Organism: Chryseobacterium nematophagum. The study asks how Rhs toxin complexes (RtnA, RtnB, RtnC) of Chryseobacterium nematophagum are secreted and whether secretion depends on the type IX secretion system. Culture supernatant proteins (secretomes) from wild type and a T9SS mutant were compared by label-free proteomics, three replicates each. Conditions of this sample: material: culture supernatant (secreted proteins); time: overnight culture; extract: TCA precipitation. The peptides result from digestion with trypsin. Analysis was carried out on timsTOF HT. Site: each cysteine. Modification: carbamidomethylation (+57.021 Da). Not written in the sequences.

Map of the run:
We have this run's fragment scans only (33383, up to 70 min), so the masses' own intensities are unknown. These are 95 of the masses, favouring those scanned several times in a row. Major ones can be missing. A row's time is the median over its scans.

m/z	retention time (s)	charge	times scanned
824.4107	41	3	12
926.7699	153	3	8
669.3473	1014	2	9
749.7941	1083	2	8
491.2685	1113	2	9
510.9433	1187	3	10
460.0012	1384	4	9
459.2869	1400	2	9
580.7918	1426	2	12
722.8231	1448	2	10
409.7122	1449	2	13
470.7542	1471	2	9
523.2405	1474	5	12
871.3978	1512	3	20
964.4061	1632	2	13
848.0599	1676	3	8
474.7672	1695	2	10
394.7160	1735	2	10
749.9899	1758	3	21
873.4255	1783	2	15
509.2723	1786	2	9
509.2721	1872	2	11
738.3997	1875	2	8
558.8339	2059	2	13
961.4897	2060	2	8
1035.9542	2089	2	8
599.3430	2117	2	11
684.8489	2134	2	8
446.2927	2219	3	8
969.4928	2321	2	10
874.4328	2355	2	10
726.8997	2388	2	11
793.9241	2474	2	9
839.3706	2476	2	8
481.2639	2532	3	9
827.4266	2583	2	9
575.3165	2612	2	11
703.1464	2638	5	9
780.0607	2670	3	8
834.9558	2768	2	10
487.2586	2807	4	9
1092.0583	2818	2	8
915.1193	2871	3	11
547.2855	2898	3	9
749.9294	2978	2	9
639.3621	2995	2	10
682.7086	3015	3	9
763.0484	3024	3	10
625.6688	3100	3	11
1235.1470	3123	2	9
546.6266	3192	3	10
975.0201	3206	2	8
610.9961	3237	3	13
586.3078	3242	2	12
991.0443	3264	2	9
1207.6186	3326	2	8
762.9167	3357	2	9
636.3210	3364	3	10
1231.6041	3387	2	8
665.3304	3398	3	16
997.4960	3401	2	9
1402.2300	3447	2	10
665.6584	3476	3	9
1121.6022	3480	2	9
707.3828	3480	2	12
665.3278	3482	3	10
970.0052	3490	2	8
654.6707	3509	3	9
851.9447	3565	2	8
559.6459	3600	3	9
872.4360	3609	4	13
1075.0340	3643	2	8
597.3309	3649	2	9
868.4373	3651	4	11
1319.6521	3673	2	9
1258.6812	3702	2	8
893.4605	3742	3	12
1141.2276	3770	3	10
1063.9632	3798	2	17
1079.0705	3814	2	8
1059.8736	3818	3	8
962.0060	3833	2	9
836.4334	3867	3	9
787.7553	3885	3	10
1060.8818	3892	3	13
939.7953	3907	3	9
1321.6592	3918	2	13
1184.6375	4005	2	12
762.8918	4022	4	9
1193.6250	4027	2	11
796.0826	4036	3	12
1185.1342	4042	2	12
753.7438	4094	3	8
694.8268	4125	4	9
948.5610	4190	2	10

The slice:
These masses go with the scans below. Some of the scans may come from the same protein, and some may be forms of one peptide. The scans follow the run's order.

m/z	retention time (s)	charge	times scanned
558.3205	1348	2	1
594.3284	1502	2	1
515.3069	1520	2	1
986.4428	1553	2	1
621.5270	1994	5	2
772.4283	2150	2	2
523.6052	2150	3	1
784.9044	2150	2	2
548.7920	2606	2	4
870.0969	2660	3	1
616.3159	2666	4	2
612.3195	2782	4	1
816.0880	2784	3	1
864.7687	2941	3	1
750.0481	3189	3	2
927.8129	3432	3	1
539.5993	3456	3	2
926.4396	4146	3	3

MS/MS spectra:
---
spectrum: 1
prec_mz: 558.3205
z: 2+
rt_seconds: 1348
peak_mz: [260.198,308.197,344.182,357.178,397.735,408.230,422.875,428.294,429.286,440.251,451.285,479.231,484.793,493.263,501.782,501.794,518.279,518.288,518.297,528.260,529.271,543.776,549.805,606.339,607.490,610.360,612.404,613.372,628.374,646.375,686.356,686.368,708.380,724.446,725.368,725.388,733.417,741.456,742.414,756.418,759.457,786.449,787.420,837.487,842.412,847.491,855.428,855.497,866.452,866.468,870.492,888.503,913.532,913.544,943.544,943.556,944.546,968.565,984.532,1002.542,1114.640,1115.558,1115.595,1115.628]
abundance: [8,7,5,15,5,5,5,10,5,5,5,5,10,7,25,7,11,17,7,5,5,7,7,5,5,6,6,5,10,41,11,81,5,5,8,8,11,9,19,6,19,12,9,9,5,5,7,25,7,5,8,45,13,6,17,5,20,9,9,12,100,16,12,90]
First choice: INEIKKELE, probability 0.99
Source protein: Uncharacterized protein (D1632_02450, A0A3M7LFF9)
Peak labels: y4 at 518.28, y5 at 646.38, y6 at 759.46, y7 at 888.50, y8 at 1002.54, y8^2+ at 501.78, b3 at 357.18, b7 at 855.50, b8 at 968.57, b8^2+ at 484.79, y5-H2O at 628.37, y6-H2O at 741.46, y7-H2O at 870.49, y8-H2O at 984.53, y8-NH3^2+ at 493.26, b7-H2O at 837.49, precursor-NH3^2+ at 549.81, precursor at 1115.63

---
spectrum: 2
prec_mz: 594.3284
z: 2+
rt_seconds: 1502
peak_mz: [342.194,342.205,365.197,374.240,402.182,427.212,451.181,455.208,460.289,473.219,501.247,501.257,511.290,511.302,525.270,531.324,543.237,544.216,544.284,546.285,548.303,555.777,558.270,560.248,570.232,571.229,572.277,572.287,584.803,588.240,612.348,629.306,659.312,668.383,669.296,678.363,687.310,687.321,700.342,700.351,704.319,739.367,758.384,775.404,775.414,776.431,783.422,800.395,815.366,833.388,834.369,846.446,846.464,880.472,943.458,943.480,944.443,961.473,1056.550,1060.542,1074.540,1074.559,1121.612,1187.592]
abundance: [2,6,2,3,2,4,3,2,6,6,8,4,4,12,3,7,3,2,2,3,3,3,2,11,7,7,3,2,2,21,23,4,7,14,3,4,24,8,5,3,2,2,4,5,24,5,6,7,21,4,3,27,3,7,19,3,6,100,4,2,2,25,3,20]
First choice: LIDAYTHVQK, probability 0.99
Source protein: Thioredoxin peroxidase (D1632_09930, A0A3M7LD33)
Peak labels: y3 at 374.24, y4 at 511.30, y5 at 612.35, y6 at 775.41, y7 at 846.45, y8 at 961.47, y9 at 1074.56, b3 at 342.21, y6-NH3 at 758.38, y8-H2O at 943.46, y8-NH3 at 944.44, y9-H2O at 1056.55, internal DAYT at 451.18, internal AYTH at 473.22, internal YTHV at 501.25

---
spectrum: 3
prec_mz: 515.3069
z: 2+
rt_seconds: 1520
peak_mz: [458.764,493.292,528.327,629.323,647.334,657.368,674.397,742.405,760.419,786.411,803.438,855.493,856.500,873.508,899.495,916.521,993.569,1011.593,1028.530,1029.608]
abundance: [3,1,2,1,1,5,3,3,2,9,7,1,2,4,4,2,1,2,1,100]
First choice: not identified

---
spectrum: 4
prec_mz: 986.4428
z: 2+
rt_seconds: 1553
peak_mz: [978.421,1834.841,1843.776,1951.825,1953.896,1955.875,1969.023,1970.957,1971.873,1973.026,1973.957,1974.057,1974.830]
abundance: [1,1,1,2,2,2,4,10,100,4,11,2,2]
First choice: HGEVCPANWEEGKEAMK, probability 0.60
Source protein: Thioredoxin peroxidase (D1632_09930, A0A3M7LD33), if the peptide is right
Peak labels: y16 at 1834.84, precursor at 1971.87

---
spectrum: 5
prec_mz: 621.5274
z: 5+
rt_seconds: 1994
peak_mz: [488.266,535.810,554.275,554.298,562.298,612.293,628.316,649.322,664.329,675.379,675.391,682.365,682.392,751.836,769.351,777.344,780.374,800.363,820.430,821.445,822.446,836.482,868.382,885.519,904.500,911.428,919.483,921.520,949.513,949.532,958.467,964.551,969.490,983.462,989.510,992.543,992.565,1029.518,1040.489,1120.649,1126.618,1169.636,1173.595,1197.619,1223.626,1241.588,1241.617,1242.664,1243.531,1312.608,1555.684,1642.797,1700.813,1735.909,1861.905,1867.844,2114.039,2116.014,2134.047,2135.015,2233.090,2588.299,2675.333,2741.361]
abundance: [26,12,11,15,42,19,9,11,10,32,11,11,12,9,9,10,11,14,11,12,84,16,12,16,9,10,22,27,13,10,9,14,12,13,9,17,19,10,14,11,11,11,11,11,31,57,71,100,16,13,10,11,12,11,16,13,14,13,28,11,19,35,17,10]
First choice: IITTSGGGALVCHTQEDKDKAVFLSTQAR, probability 0.90
Source protein: GDP-perosamine synthase (D1631_06950, A0A3M7TDL3)
Peak labels: y5 at 562.30, y6 at 675.38, y7 at 822.45, y8 at 921.52, y9 at 992.54, y10 at 1120.65, y12^2+ at 682.39, y15 at 1735.91, y18 at 2134.05, y19 at 2233.09, y20^2+ at 1173.60, y24 at 2588.30, y25 at 2675.33, y8-NH3 at 904.50, y9-NH3^2+ at 488.27, y18-H2O at 2116.01, b19-H2O^2+ at 983.46

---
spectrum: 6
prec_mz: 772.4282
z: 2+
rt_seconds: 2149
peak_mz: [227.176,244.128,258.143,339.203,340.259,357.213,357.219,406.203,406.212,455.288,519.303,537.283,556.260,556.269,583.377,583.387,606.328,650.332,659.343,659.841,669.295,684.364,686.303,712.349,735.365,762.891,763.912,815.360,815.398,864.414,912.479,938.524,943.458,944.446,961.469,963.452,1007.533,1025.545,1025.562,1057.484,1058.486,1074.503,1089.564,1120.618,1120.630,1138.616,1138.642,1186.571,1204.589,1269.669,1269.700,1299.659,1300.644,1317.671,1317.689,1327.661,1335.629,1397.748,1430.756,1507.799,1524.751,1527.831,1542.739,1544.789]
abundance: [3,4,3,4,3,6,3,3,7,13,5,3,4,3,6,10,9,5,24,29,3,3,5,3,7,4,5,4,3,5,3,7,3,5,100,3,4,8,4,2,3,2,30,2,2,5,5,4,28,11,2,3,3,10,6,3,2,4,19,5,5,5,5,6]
First choice: LILDKPEESLMQK, probability 0.99
Source protein: Uncharacterized protein (D1632_02450, A0A3M7LFF9)
Peak labels: y3 at 406.21, y4 at 519.30, y5 at 606.33, y6 at 735.37, y7 at 864.41, y8 at 961.47, y9 at 1089.56, y10 at 1204.59, y11 at 1317.67, y11^2+ at 659.34, y12 at 1430.76, b2 at 227.18, b3 at 340.26, b4 at 455.29, b5 at 583.38, b8 at 938.52, b9 at 1025.55, b10 at 1138.64, b11 at 1269.67, b12 at 1397.75, y2-NH3 at 258.14, y8-H2O at 943.46, y8-NH3 at 944.45, y10-H2O at 1186.57, y11-H2O at 1299.66, y11-NH3 at 1300.64, y11-H2O^2+ at 650.33, b9-H2O at 1007.53, b10-H2O at 1120.63, precursor-NH3^2+ at 763.91, internal DK at 244.13, internal LDK at 357.21, internal PEESL at 556.26, y11^2+ M+1 at 659.84

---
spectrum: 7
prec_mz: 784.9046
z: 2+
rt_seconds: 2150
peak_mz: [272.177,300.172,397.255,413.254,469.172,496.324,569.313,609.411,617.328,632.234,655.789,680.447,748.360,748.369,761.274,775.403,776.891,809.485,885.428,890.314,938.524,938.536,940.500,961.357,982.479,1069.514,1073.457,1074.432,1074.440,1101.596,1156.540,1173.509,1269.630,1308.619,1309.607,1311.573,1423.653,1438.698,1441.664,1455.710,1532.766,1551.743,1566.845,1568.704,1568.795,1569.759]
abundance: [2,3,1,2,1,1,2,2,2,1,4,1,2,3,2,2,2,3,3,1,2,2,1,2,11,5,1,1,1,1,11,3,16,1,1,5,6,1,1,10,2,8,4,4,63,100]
First choice: IWLSSPHMGGNELK, probability 0.99
Source protein: GDP-perosamine synthase (D1631_06950, A0A3M7TDL3)
Peak labels: y6 at 617.33, y7 at 748.37, y8 at 885.43, y9 at 982.48, y10 at 1069.51, y11 at 1156.54, y12 at 1269.63, y13 at 1455.71, b2 at 300.17, b3 at 413.25, b12 at 1309.61, b5-H2O at 569.31, a2 at 272.18, precursor at 1568.80

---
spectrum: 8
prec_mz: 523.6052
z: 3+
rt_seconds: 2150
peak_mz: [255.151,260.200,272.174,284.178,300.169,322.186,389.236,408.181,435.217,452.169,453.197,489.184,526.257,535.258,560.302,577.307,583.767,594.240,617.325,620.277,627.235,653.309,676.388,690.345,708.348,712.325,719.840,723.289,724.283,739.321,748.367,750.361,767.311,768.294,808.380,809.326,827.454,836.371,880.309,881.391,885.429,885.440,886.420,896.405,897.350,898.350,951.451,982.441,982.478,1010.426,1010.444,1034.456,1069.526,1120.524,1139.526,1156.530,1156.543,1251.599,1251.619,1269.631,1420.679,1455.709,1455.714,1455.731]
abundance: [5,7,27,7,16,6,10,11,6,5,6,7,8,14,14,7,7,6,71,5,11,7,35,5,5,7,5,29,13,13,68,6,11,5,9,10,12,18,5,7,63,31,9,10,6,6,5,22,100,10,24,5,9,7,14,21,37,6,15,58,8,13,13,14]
Same neutral mass as scan 7, in a different charge state and at about the same time. Recurring here: scan 7's y6, y7, y8, y9, y10, y11, y12 and y13.
First choice: IWLSSPHMGGNELK, probability 0.99
Source protein: GDP-perosamine synthase (D1631_06950, A0A3M7TDL3)
Peak labels: y2 at 260.20, y3 at 389.24, y5 at 560.30, y6 at 617.33, y7 at 748.37, y8 at 885.43, y9 at 982.48, y10 at 1069.53, y10^2+ at 535.26, y11 at 1156.54, y12 at 1269.63, y13 at 1455.71, b2 at 300.17, y10-H2O^2+ at 526.26, y11-NH3 at 1139.53, y12-H2O at 1251.62, y13-NH3^2+ at 719.84, a2 at 272.17

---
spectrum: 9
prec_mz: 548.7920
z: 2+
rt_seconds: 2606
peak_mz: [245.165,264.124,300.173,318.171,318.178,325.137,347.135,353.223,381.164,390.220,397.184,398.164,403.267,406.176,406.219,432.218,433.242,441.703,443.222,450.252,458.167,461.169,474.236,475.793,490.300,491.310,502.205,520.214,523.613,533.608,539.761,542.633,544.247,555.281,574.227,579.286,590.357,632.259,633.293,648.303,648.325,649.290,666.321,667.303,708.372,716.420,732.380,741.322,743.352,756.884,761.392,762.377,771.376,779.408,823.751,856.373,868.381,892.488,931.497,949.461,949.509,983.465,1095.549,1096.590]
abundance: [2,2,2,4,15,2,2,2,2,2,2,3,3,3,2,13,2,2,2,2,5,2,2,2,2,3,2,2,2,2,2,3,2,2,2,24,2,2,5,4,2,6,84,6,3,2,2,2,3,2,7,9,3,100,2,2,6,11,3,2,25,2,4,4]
First choice: FGILSFNGNK, probability 0.99
Source protein: GDP-perosamine synthase (D1631_06950, A0A3M7TDL3)
Peak labels: y4 at 432.22, y5 at 579.29, y6 at 666.32, y8 at 892.49, y9 at 949.51, b3 at 318.18, b7 at 779.41, y6-H2O at 648.30, y6-NH3 at 649.29, y9-H2O at 931.50, b3-H2O at 300.17, b7-H2O at 761.39, b7-NH3 at 762.38

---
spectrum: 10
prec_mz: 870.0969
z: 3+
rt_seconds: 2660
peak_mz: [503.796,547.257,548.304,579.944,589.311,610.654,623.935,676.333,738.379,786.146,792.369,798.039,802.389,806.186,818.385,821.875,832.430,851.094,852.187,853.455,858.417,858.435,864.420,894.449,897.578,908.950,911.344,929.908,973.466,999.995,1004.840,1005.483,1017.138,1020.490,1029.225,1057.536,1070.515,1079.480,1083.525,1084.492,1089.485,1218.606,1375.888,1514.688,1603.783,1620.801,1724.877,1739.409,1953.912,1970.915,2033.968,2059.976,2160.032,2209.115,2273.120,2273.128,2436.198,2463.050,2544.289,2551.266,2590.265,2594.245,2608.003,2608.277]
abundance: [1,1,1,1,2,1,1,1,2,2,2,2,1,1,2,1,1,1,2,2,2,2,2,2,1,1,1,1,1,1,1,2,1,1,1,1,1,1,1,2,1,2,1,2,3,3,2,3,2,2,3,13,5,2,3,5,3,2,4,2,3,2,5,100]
First choice: ATYLVDETGKIFHESVNDM[+15.9949]PLGR, probability 0.90
Source protein: Thioredoxin peroxidase (D1632_09930, A0A3M7LD33)
Peak labels: y5 at 589.31, y7 at 818.39, y15^2+ at 858.44, y16^2+ at 908.95, y17^2+ at 973.47, y19 at 2160.03, y20 at 2273.12, y21 at 2436.20, y21^2+ at 1218.61, b5 at 548.30, b7 at 792.37, b13^2+ at 738.38, y8-CH4SO at 853.46, y20-CH4SO at 2209.12, precursor-NH3^3+ at 864.42, precursor at 2608.28

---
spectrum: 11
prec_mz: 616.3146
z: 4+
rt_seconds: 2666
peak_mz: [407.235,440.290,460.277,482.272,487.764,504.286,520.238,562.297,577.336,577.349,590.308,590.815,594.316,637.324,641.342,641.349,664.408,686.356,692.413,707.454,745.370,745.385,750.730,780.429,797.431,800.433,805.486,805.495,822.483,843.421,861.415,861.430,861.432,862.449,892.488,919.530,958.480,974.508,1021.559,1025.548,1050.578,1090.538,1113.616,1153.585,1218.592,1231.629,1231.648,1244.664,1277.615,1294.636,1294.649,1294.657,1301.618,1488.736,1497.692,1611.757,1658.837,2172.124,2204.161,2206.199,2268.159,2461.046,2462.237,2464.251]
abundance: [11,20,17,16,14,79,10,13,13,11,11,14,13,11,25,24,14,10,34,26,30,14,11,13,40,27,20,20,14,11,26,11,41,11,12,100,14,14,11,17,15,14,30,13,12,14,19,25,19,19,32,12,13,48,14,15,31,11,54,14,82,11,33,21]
First choice: GHPDLRPILNMEDLGYHPM[+15.9949]LK, probability 0.90
Source protein: NADH-quinone oxidoreductase (D1631_05245, A0A3M7LC70)
Peak labels: y3 at 407.24, y4 at 504.29, y5 at 641.34, y7 at 861.43, y8 at 974.51, y8^2+ at 487.76, y10 at 1218.59, y19 at 2268.16, b10 at 1113.62, b11 at 1244.66, b13 at 1488.74, b15 at 1658.84, y4-CH4SO at 440.29, y5-CH4SO at 577.35, y7-CH4SO at 797.43, y9-CH4SO at 1025.55, y19-CH4SO at 2204.16, precursor^2+ at 1231.63, precursor at 2462.24, internal PDLR at 482.27, internal PDLRPI at 692.41

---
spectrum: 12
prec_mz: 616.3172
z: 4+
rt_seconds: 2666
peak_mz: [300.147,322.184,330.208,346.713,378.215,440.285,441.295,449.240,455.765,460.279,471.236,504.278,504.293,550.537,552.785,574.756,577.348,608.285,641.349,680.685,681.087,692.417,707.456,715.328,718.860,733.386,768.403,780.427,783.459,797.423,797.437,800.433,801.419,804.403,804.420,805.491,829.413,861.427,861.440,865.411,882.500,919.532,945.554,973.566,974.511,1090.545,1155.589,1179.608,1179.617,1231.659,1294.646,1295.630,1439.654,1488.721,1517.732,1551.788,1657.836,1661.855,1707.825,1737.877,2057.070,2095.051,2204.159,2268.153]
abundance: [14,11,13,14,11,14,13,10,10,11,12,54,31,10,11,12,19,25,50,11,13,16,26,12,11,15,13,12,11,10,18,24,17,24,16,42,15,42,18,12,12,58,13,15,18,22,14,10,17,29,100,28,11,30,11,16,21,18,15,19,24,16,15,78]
The same precursor as scan 11 and at about the same time. The peaks in common include that scan's b13, y4, y5, y7, y8 and y19.
First choice: GHPDLRPILNMEDLGYHPM[+15.9949]LK, probability 0.90
Source protein: NADH-quinone oxidoreductase (D1631_05245, A0A3M7LC70)
Peak labels: y4 at 504.28, y5 at 641.35, y6 at 804.40, y7 at 861.43, y8 at 974.51, y19 at 2268.15, b13 at 1488.72, b14^2+ at 801.42, y4-CH4SO at 440.29, y5-CH4SO at 577.35, y19-CH4SO at 2204.16, internal LGYH at 471.24

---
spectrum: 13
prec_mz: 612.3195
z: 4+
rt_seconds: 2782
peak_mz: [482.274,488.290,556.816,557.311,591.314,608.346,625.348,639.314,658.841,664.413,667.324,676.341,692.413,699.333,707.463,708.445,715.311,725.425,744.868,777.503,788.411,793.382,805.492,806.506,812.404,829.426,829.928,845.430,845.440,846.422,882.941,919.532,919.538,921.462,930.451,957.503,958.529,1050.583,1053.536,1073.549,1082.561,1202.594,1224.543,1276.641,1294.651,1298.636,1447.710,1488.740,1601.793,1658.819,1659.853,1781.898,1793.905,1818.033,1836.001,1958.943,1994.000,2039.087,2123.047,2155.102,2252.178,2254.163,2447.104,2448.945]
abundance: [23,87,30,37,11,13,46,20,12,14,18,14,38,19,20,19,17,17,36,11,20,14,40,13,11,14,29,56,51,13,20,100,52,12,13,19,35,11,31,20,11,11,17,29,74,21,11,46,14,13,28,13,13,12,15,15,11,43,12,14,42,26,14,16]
Relative to scan 11, this peptide measures about 15.98 Da lighter. The peaks in common include scan 11's b13 and b15. Shifted by that mass: scan 11's y5 to 625.35, y7 to 845.43, y8 to 958.53, y10 to 1202.59, y19 to 2252.18.
First choice: GHPDLRPILNMEDLGYHPMLK, probability 0.99
Source protein: NADH-quinone oxidoreductase (D1631_05245, A0A3M7LC70)
Peak labels: y4 at 488.29, y5 at 625.35, y6 at 788.41, y7 at 845.43, y8 at 958.53, y9 at 1073.55, y10 at 1202.59, y11^2+ at 667.32, y18 at 2155.10, y19 at 2252.18, b6 at 676.34, b10^2+ at 557.31, b13 at 1488.74, b13^2+ at 744.87, b14 at 1601.79, b15 at 1658.82, b15^2+ at 829.93, b17 at 1958.94, internal PDLR at 482.27, internal PDLRPI at 692.41

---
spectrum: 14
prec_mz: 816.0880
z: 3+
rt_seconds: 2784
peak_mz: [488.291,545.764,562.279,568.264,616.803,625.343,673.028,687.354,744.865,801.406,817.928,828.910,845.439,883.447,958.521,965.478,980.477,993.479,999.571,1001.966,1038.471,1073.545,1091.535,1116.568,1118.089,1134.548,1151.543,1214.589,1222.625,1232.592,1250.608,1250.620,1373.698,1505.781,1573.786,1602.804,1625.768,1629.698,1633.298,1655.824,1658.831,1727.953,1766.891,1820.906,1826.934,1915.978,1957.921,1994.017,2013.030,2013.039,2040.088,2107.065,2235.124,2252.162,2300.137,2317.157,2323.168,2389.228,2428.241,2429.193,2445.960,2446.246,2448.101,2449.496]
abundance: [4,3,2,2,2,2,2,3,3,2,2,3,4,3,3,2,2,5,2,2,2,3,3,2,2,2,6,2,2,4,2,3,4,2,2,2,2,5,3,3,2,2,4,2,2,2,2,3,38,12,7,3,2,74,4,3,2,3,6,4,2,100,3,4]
The same neutral mass as scan 13, at another charge and at about the same time. Shared peaks include that scan's b13^2+, b15, y4, y5, y7, y8, y9 and y19.
First choice: GHPDLRPILNMEDLGYHPMLK, probability 0.99
Source protein: NADH-quinone oxidoreductase (D1631_05245, A0A3M7LC70)
Peak labels: y4 at 488.29, y5 at 625.34, y7 at 845.44, y8 at 958.52, y9 at 1073.55, y17 at 2040.09, y19 at 2252.16, y20 at 2389.23, b9 at 999.57, b12 at 1373.70, b12^2+ at 687.35, b13^2+ at 744.87, b14^2+ at 801.41, b15 at 1658.83, b20 at 2300.14, y14-H2O at 1655.82, y14-NH3^2+ at 828.91, y19-NH3 at 2235.12, y19-NH3^2+ at 1118.09, precursor at 2446.25

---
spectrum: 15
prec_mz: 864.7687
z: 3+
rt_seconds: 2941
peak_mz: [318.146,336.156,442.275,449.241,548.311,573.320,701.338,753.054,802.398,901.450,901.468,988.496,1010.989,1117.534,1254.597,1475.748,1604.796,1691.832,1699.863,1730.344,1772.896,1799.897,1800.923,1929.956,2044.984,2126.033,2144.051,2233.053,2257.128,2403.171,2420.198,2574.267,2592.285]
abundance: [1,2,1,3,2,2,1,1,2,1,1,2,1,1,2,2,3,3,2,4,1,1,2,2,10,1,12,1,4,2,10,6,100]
Relative to scan 10, the neutral mass is about 15.98 Da lighter. The peaks in common include scan 10's b5. Moved by the same mass: that scan's y5 to 573.32, y7 to 802.40, y19 to 2144.05, y20 to 2257.13, y21 to 2420.20.
First choice: ATYLVDETGKIFHESVNDMPLGR, probability 0.99
Source protein: Thioredoxin peroxidase (D1632_09930, A0A3M7LD33)
Peak labels: y4 at 442.28, y5 at 573.32, y7 at 802.40, y8 at 901.45, y9 at 988.50, y10 at 1117.53, y11 at 1254.60, y12^2+ at 701.34, y15 at 1699.86, y16 at 1800.92, y17 at 1929.96, y18 at 2044.98, y19 at 2144.05, y20 at 2257.13, y20^3+ at 753.05, y21 at 2420.20, b3 at 336.16, b4 at 449.24, b5 at 548.31, b13 at 1475.75, b14 at 1604.80, b15 at 1691.83, y19-H2O at 2126.03, y21-NH3 at 2403.17, b3-H2O at 318.15, b16-H2O at 1772.90, precursor at 2592.29

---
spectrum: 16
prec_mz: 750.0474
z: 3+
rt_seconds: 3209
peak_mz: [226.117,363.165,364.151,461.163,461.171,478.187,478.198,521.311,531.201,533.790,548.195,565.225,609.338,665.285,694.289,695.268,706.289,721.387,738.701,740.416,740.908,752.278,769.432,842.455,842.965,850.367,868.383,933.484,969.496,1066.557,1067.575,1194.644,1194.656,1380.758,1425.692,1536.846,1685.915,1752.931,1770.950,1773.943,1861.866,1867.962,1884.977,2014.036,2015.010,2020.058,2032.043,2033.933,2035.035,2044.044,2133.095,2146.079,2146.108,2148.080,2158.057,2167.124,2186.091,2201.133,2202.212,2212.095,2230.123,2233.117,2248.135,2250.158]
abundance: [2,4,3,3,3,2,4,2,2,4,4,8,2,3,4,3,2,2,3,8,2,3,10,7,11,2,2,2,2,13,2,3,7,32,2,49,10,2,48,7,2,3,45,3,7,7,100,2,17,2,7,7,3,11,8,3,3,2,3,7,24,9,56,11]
First choice: unassigned

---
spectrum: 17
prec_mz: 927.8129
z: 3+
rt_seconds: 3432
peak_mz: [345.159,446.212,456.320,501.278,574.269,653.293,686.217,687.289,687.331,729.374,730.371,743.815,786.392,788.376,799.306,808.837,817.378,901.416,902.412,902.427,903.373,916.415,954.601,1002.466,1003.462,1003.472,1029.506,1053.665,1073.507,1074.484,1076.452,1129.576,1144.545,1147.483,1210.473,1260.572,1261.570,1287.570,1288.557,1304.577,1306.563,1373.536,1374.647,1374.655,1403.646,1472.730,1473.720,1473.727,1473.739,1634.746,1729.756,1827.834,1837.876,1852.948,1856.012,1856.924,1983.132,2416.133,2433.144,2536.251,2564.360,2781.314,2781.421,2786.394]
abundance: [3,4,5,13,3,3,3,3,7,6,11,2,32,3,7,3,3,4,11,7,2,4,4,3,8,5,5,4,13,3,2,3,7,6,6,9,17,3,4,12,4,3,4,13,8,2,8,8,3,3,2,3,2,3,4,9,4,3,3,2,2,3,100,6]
First choice: GCSDHEIPENAYIELVEQLKPIVK, probability 0.90
Source protein: DUF2480 family protein (D1631_17490, A0A3M7L9F6)
Peak labels: y4 at 456.32, y8 at 954.60, y9 at 1053.67, y17 at 1983.13, y22 at 2564.36, b6 at 686.22, b7 at 799.31, b11 at 1210.47, b12 at 1373.54, b13^2+ at 743.82, b16 at 1827.83, b22 at 2536.25, precursor at 2781.42

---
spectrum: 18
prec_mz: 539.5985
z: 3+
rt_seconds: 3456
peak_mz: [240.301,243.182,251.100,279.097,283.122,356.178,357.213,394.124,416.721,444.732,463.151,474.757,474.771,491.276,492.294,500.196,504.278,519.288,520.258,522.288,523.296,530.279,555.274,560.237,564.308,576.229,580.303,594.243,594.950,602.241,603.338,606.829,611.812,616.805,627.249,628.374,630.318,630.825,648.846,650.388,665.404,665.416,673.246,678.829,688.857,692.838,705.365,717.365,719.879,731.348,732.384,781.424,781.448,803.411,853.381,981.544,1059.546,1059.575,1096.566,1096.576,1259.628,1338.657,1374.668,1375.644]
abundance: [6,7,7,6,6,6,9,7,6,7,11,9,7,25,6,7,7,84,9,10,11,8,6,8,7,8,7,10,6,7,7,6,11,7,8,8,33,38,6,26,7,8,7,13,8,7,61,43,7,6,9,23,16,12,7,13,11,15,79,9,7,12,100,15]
First choice: ELDYDSLMKDIFK, probability 0.99
Source protein: Uncharacterized protein (D1632_02450, A0A3M7LFF9)
Peak labels: y4 at 522.29, y5 at 650.39, y6 at 781.42, y8 at 981.54, y8^2+ at 491.28, y9 at 1096.57, y10 at 1259.63, y10^2+ at 630.32, y11 at 1374.67, y4-H2O at 504.28, y11-H2O^2+ at 678.83, internal KDI at 357.21, internal DYD at 394.12, y10^2+ M+1 at 630.83

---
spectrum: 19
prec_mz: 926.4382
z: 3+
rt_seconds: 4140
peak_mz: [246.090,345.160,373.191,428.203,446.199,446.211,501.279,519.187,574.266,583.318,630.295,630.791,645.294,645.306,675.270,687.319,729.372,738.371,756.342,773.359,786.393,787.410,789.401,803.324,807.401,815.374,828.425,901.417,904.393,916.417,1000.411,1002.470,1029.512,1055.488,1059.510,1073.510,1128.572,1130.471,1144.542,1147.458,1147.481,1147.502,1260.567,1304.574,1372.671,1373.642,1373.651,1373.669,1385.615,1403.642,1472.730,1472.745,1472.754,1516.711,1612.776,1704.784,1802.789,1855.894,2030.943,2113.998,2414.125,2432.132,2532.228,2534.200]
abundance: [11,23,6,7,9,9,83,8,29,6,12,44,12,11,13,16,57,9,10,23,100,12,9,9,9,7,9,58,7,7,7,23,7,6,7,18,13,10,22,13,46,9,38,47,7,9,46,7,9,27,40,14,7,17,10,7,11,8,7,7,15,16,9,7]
First choice: no confident match
Some peaks fit a peptide that may have been co-isolated: NMVTGAAQMDGAILVCAATDGPMPQTR, charge 3, m/z 926.09; its peaks: b2 at 246.09, b3 at 345.16, y4 at 501.28, b6 at 574.27, b7 at 645.31, y6 at 729.37, b8 at 773.36, y7 at 786.39, y8 at 901.42, y9 at 1002.47, y10 at 1073.51, y11 at 1144.54, b12 at 1147.48, b13 at 1260.57, y12 at 1304.57, b14 at 1373.65, y13 at 1403.64, b15 at 1472.73, y24 at 2432.13

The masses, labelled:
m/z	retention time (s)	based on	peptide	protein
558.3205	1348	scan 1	INEIKKELE	Uncharacterized protein (A0A3M7LFF9)
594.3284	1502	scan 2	LIDAYTHVQK	Thioredoxin peroxidase (A0A3M7LD33)
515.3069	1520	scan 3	no label	-
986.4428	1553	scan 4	HGEVCPANWEEGKEAMK (uncertain)	Thioredoxin peroxidase (A0A3M7LD33), if the peptide is right
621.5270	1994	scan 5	IITTSGGGALVCHTQEDKDKAVFLSTQAR	GDP-perosamine synthase (A0A3M7TDL3)
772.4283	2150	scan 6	LILDKPEESLMQK	Uncharacterized protein (A0A3M7LFF9)
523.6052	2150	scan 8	IWLSSPHMGGNELK	GDP-perosamine synthase (A0A3M7TDL3)
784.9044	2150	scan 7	IWLSSPHMGGNELK	GDP-perosamine synthase (A0A3M7TDL3)
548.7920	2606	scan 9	FGILSFNGNK	GDP-perosamine synthase (A0A3M7TDL3)
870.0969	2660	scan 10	ATYLVDETGKIFHESVNDM[+15.9949]PLGR	Thioredoxin peroxidase (A0A3M7LD33)
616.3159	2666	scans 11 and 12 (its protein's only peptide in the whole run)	GHPDLRPILNMEDLGYHPM[+15.9949]LK	NADH-quinone oxidoreductase (A0A3M7LC70) (rests on one peptide)
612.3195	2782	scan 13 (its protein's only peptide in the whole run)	GHPDLRPILNMEDLGYHPMLK	NADH-quinone oxidoreductase (A0A3M7LC70) (rests on one peptide)
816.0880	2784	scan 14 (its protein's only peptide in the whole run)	GHPDLRPILNMEDLGYHPMLK	NADH-quinone oxidoreductase (A0A3M7LC70) (rests on one peptide)
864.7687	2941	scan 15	ATYLVDETGKIFHESVNDMPLGR	Thioredoxin peroxidase (A0A3M7LD33)
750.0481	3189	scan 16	no label	-
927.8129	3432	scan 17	GCSDHEIPENAYIELVEQLKPIVK	DUF2480 family protein (A0A3M7L9F6)
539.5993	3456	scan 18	ELDYDSLMKDIFK	Uncharacterized protein (A0A3M7LFF9)
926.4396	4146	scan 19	no label	-

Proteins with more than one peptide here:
- Scans 1, 6 and 18: 3 peptides of Uncharacterized protein (D1632_02450, A0A3M7LFF9). These scans cover residues 22-47 and 122-130 of its 130 residues.
- Scans 2, 10 and 15: 2 peptides of Thioredoxin peroxidase (D1632_09930, A0A3M7LD33). These scans cover residues 141-163 and 171-180 of its 210 residues. Scan 4 may belong here too.
- Scans 5, 7, 8 and 9: 3 peptides of GDP-perosamine synthase (D1631_06950, A0A3M7TDL3). These scans cover residues 5-18 and 182-220 of its 378 residues.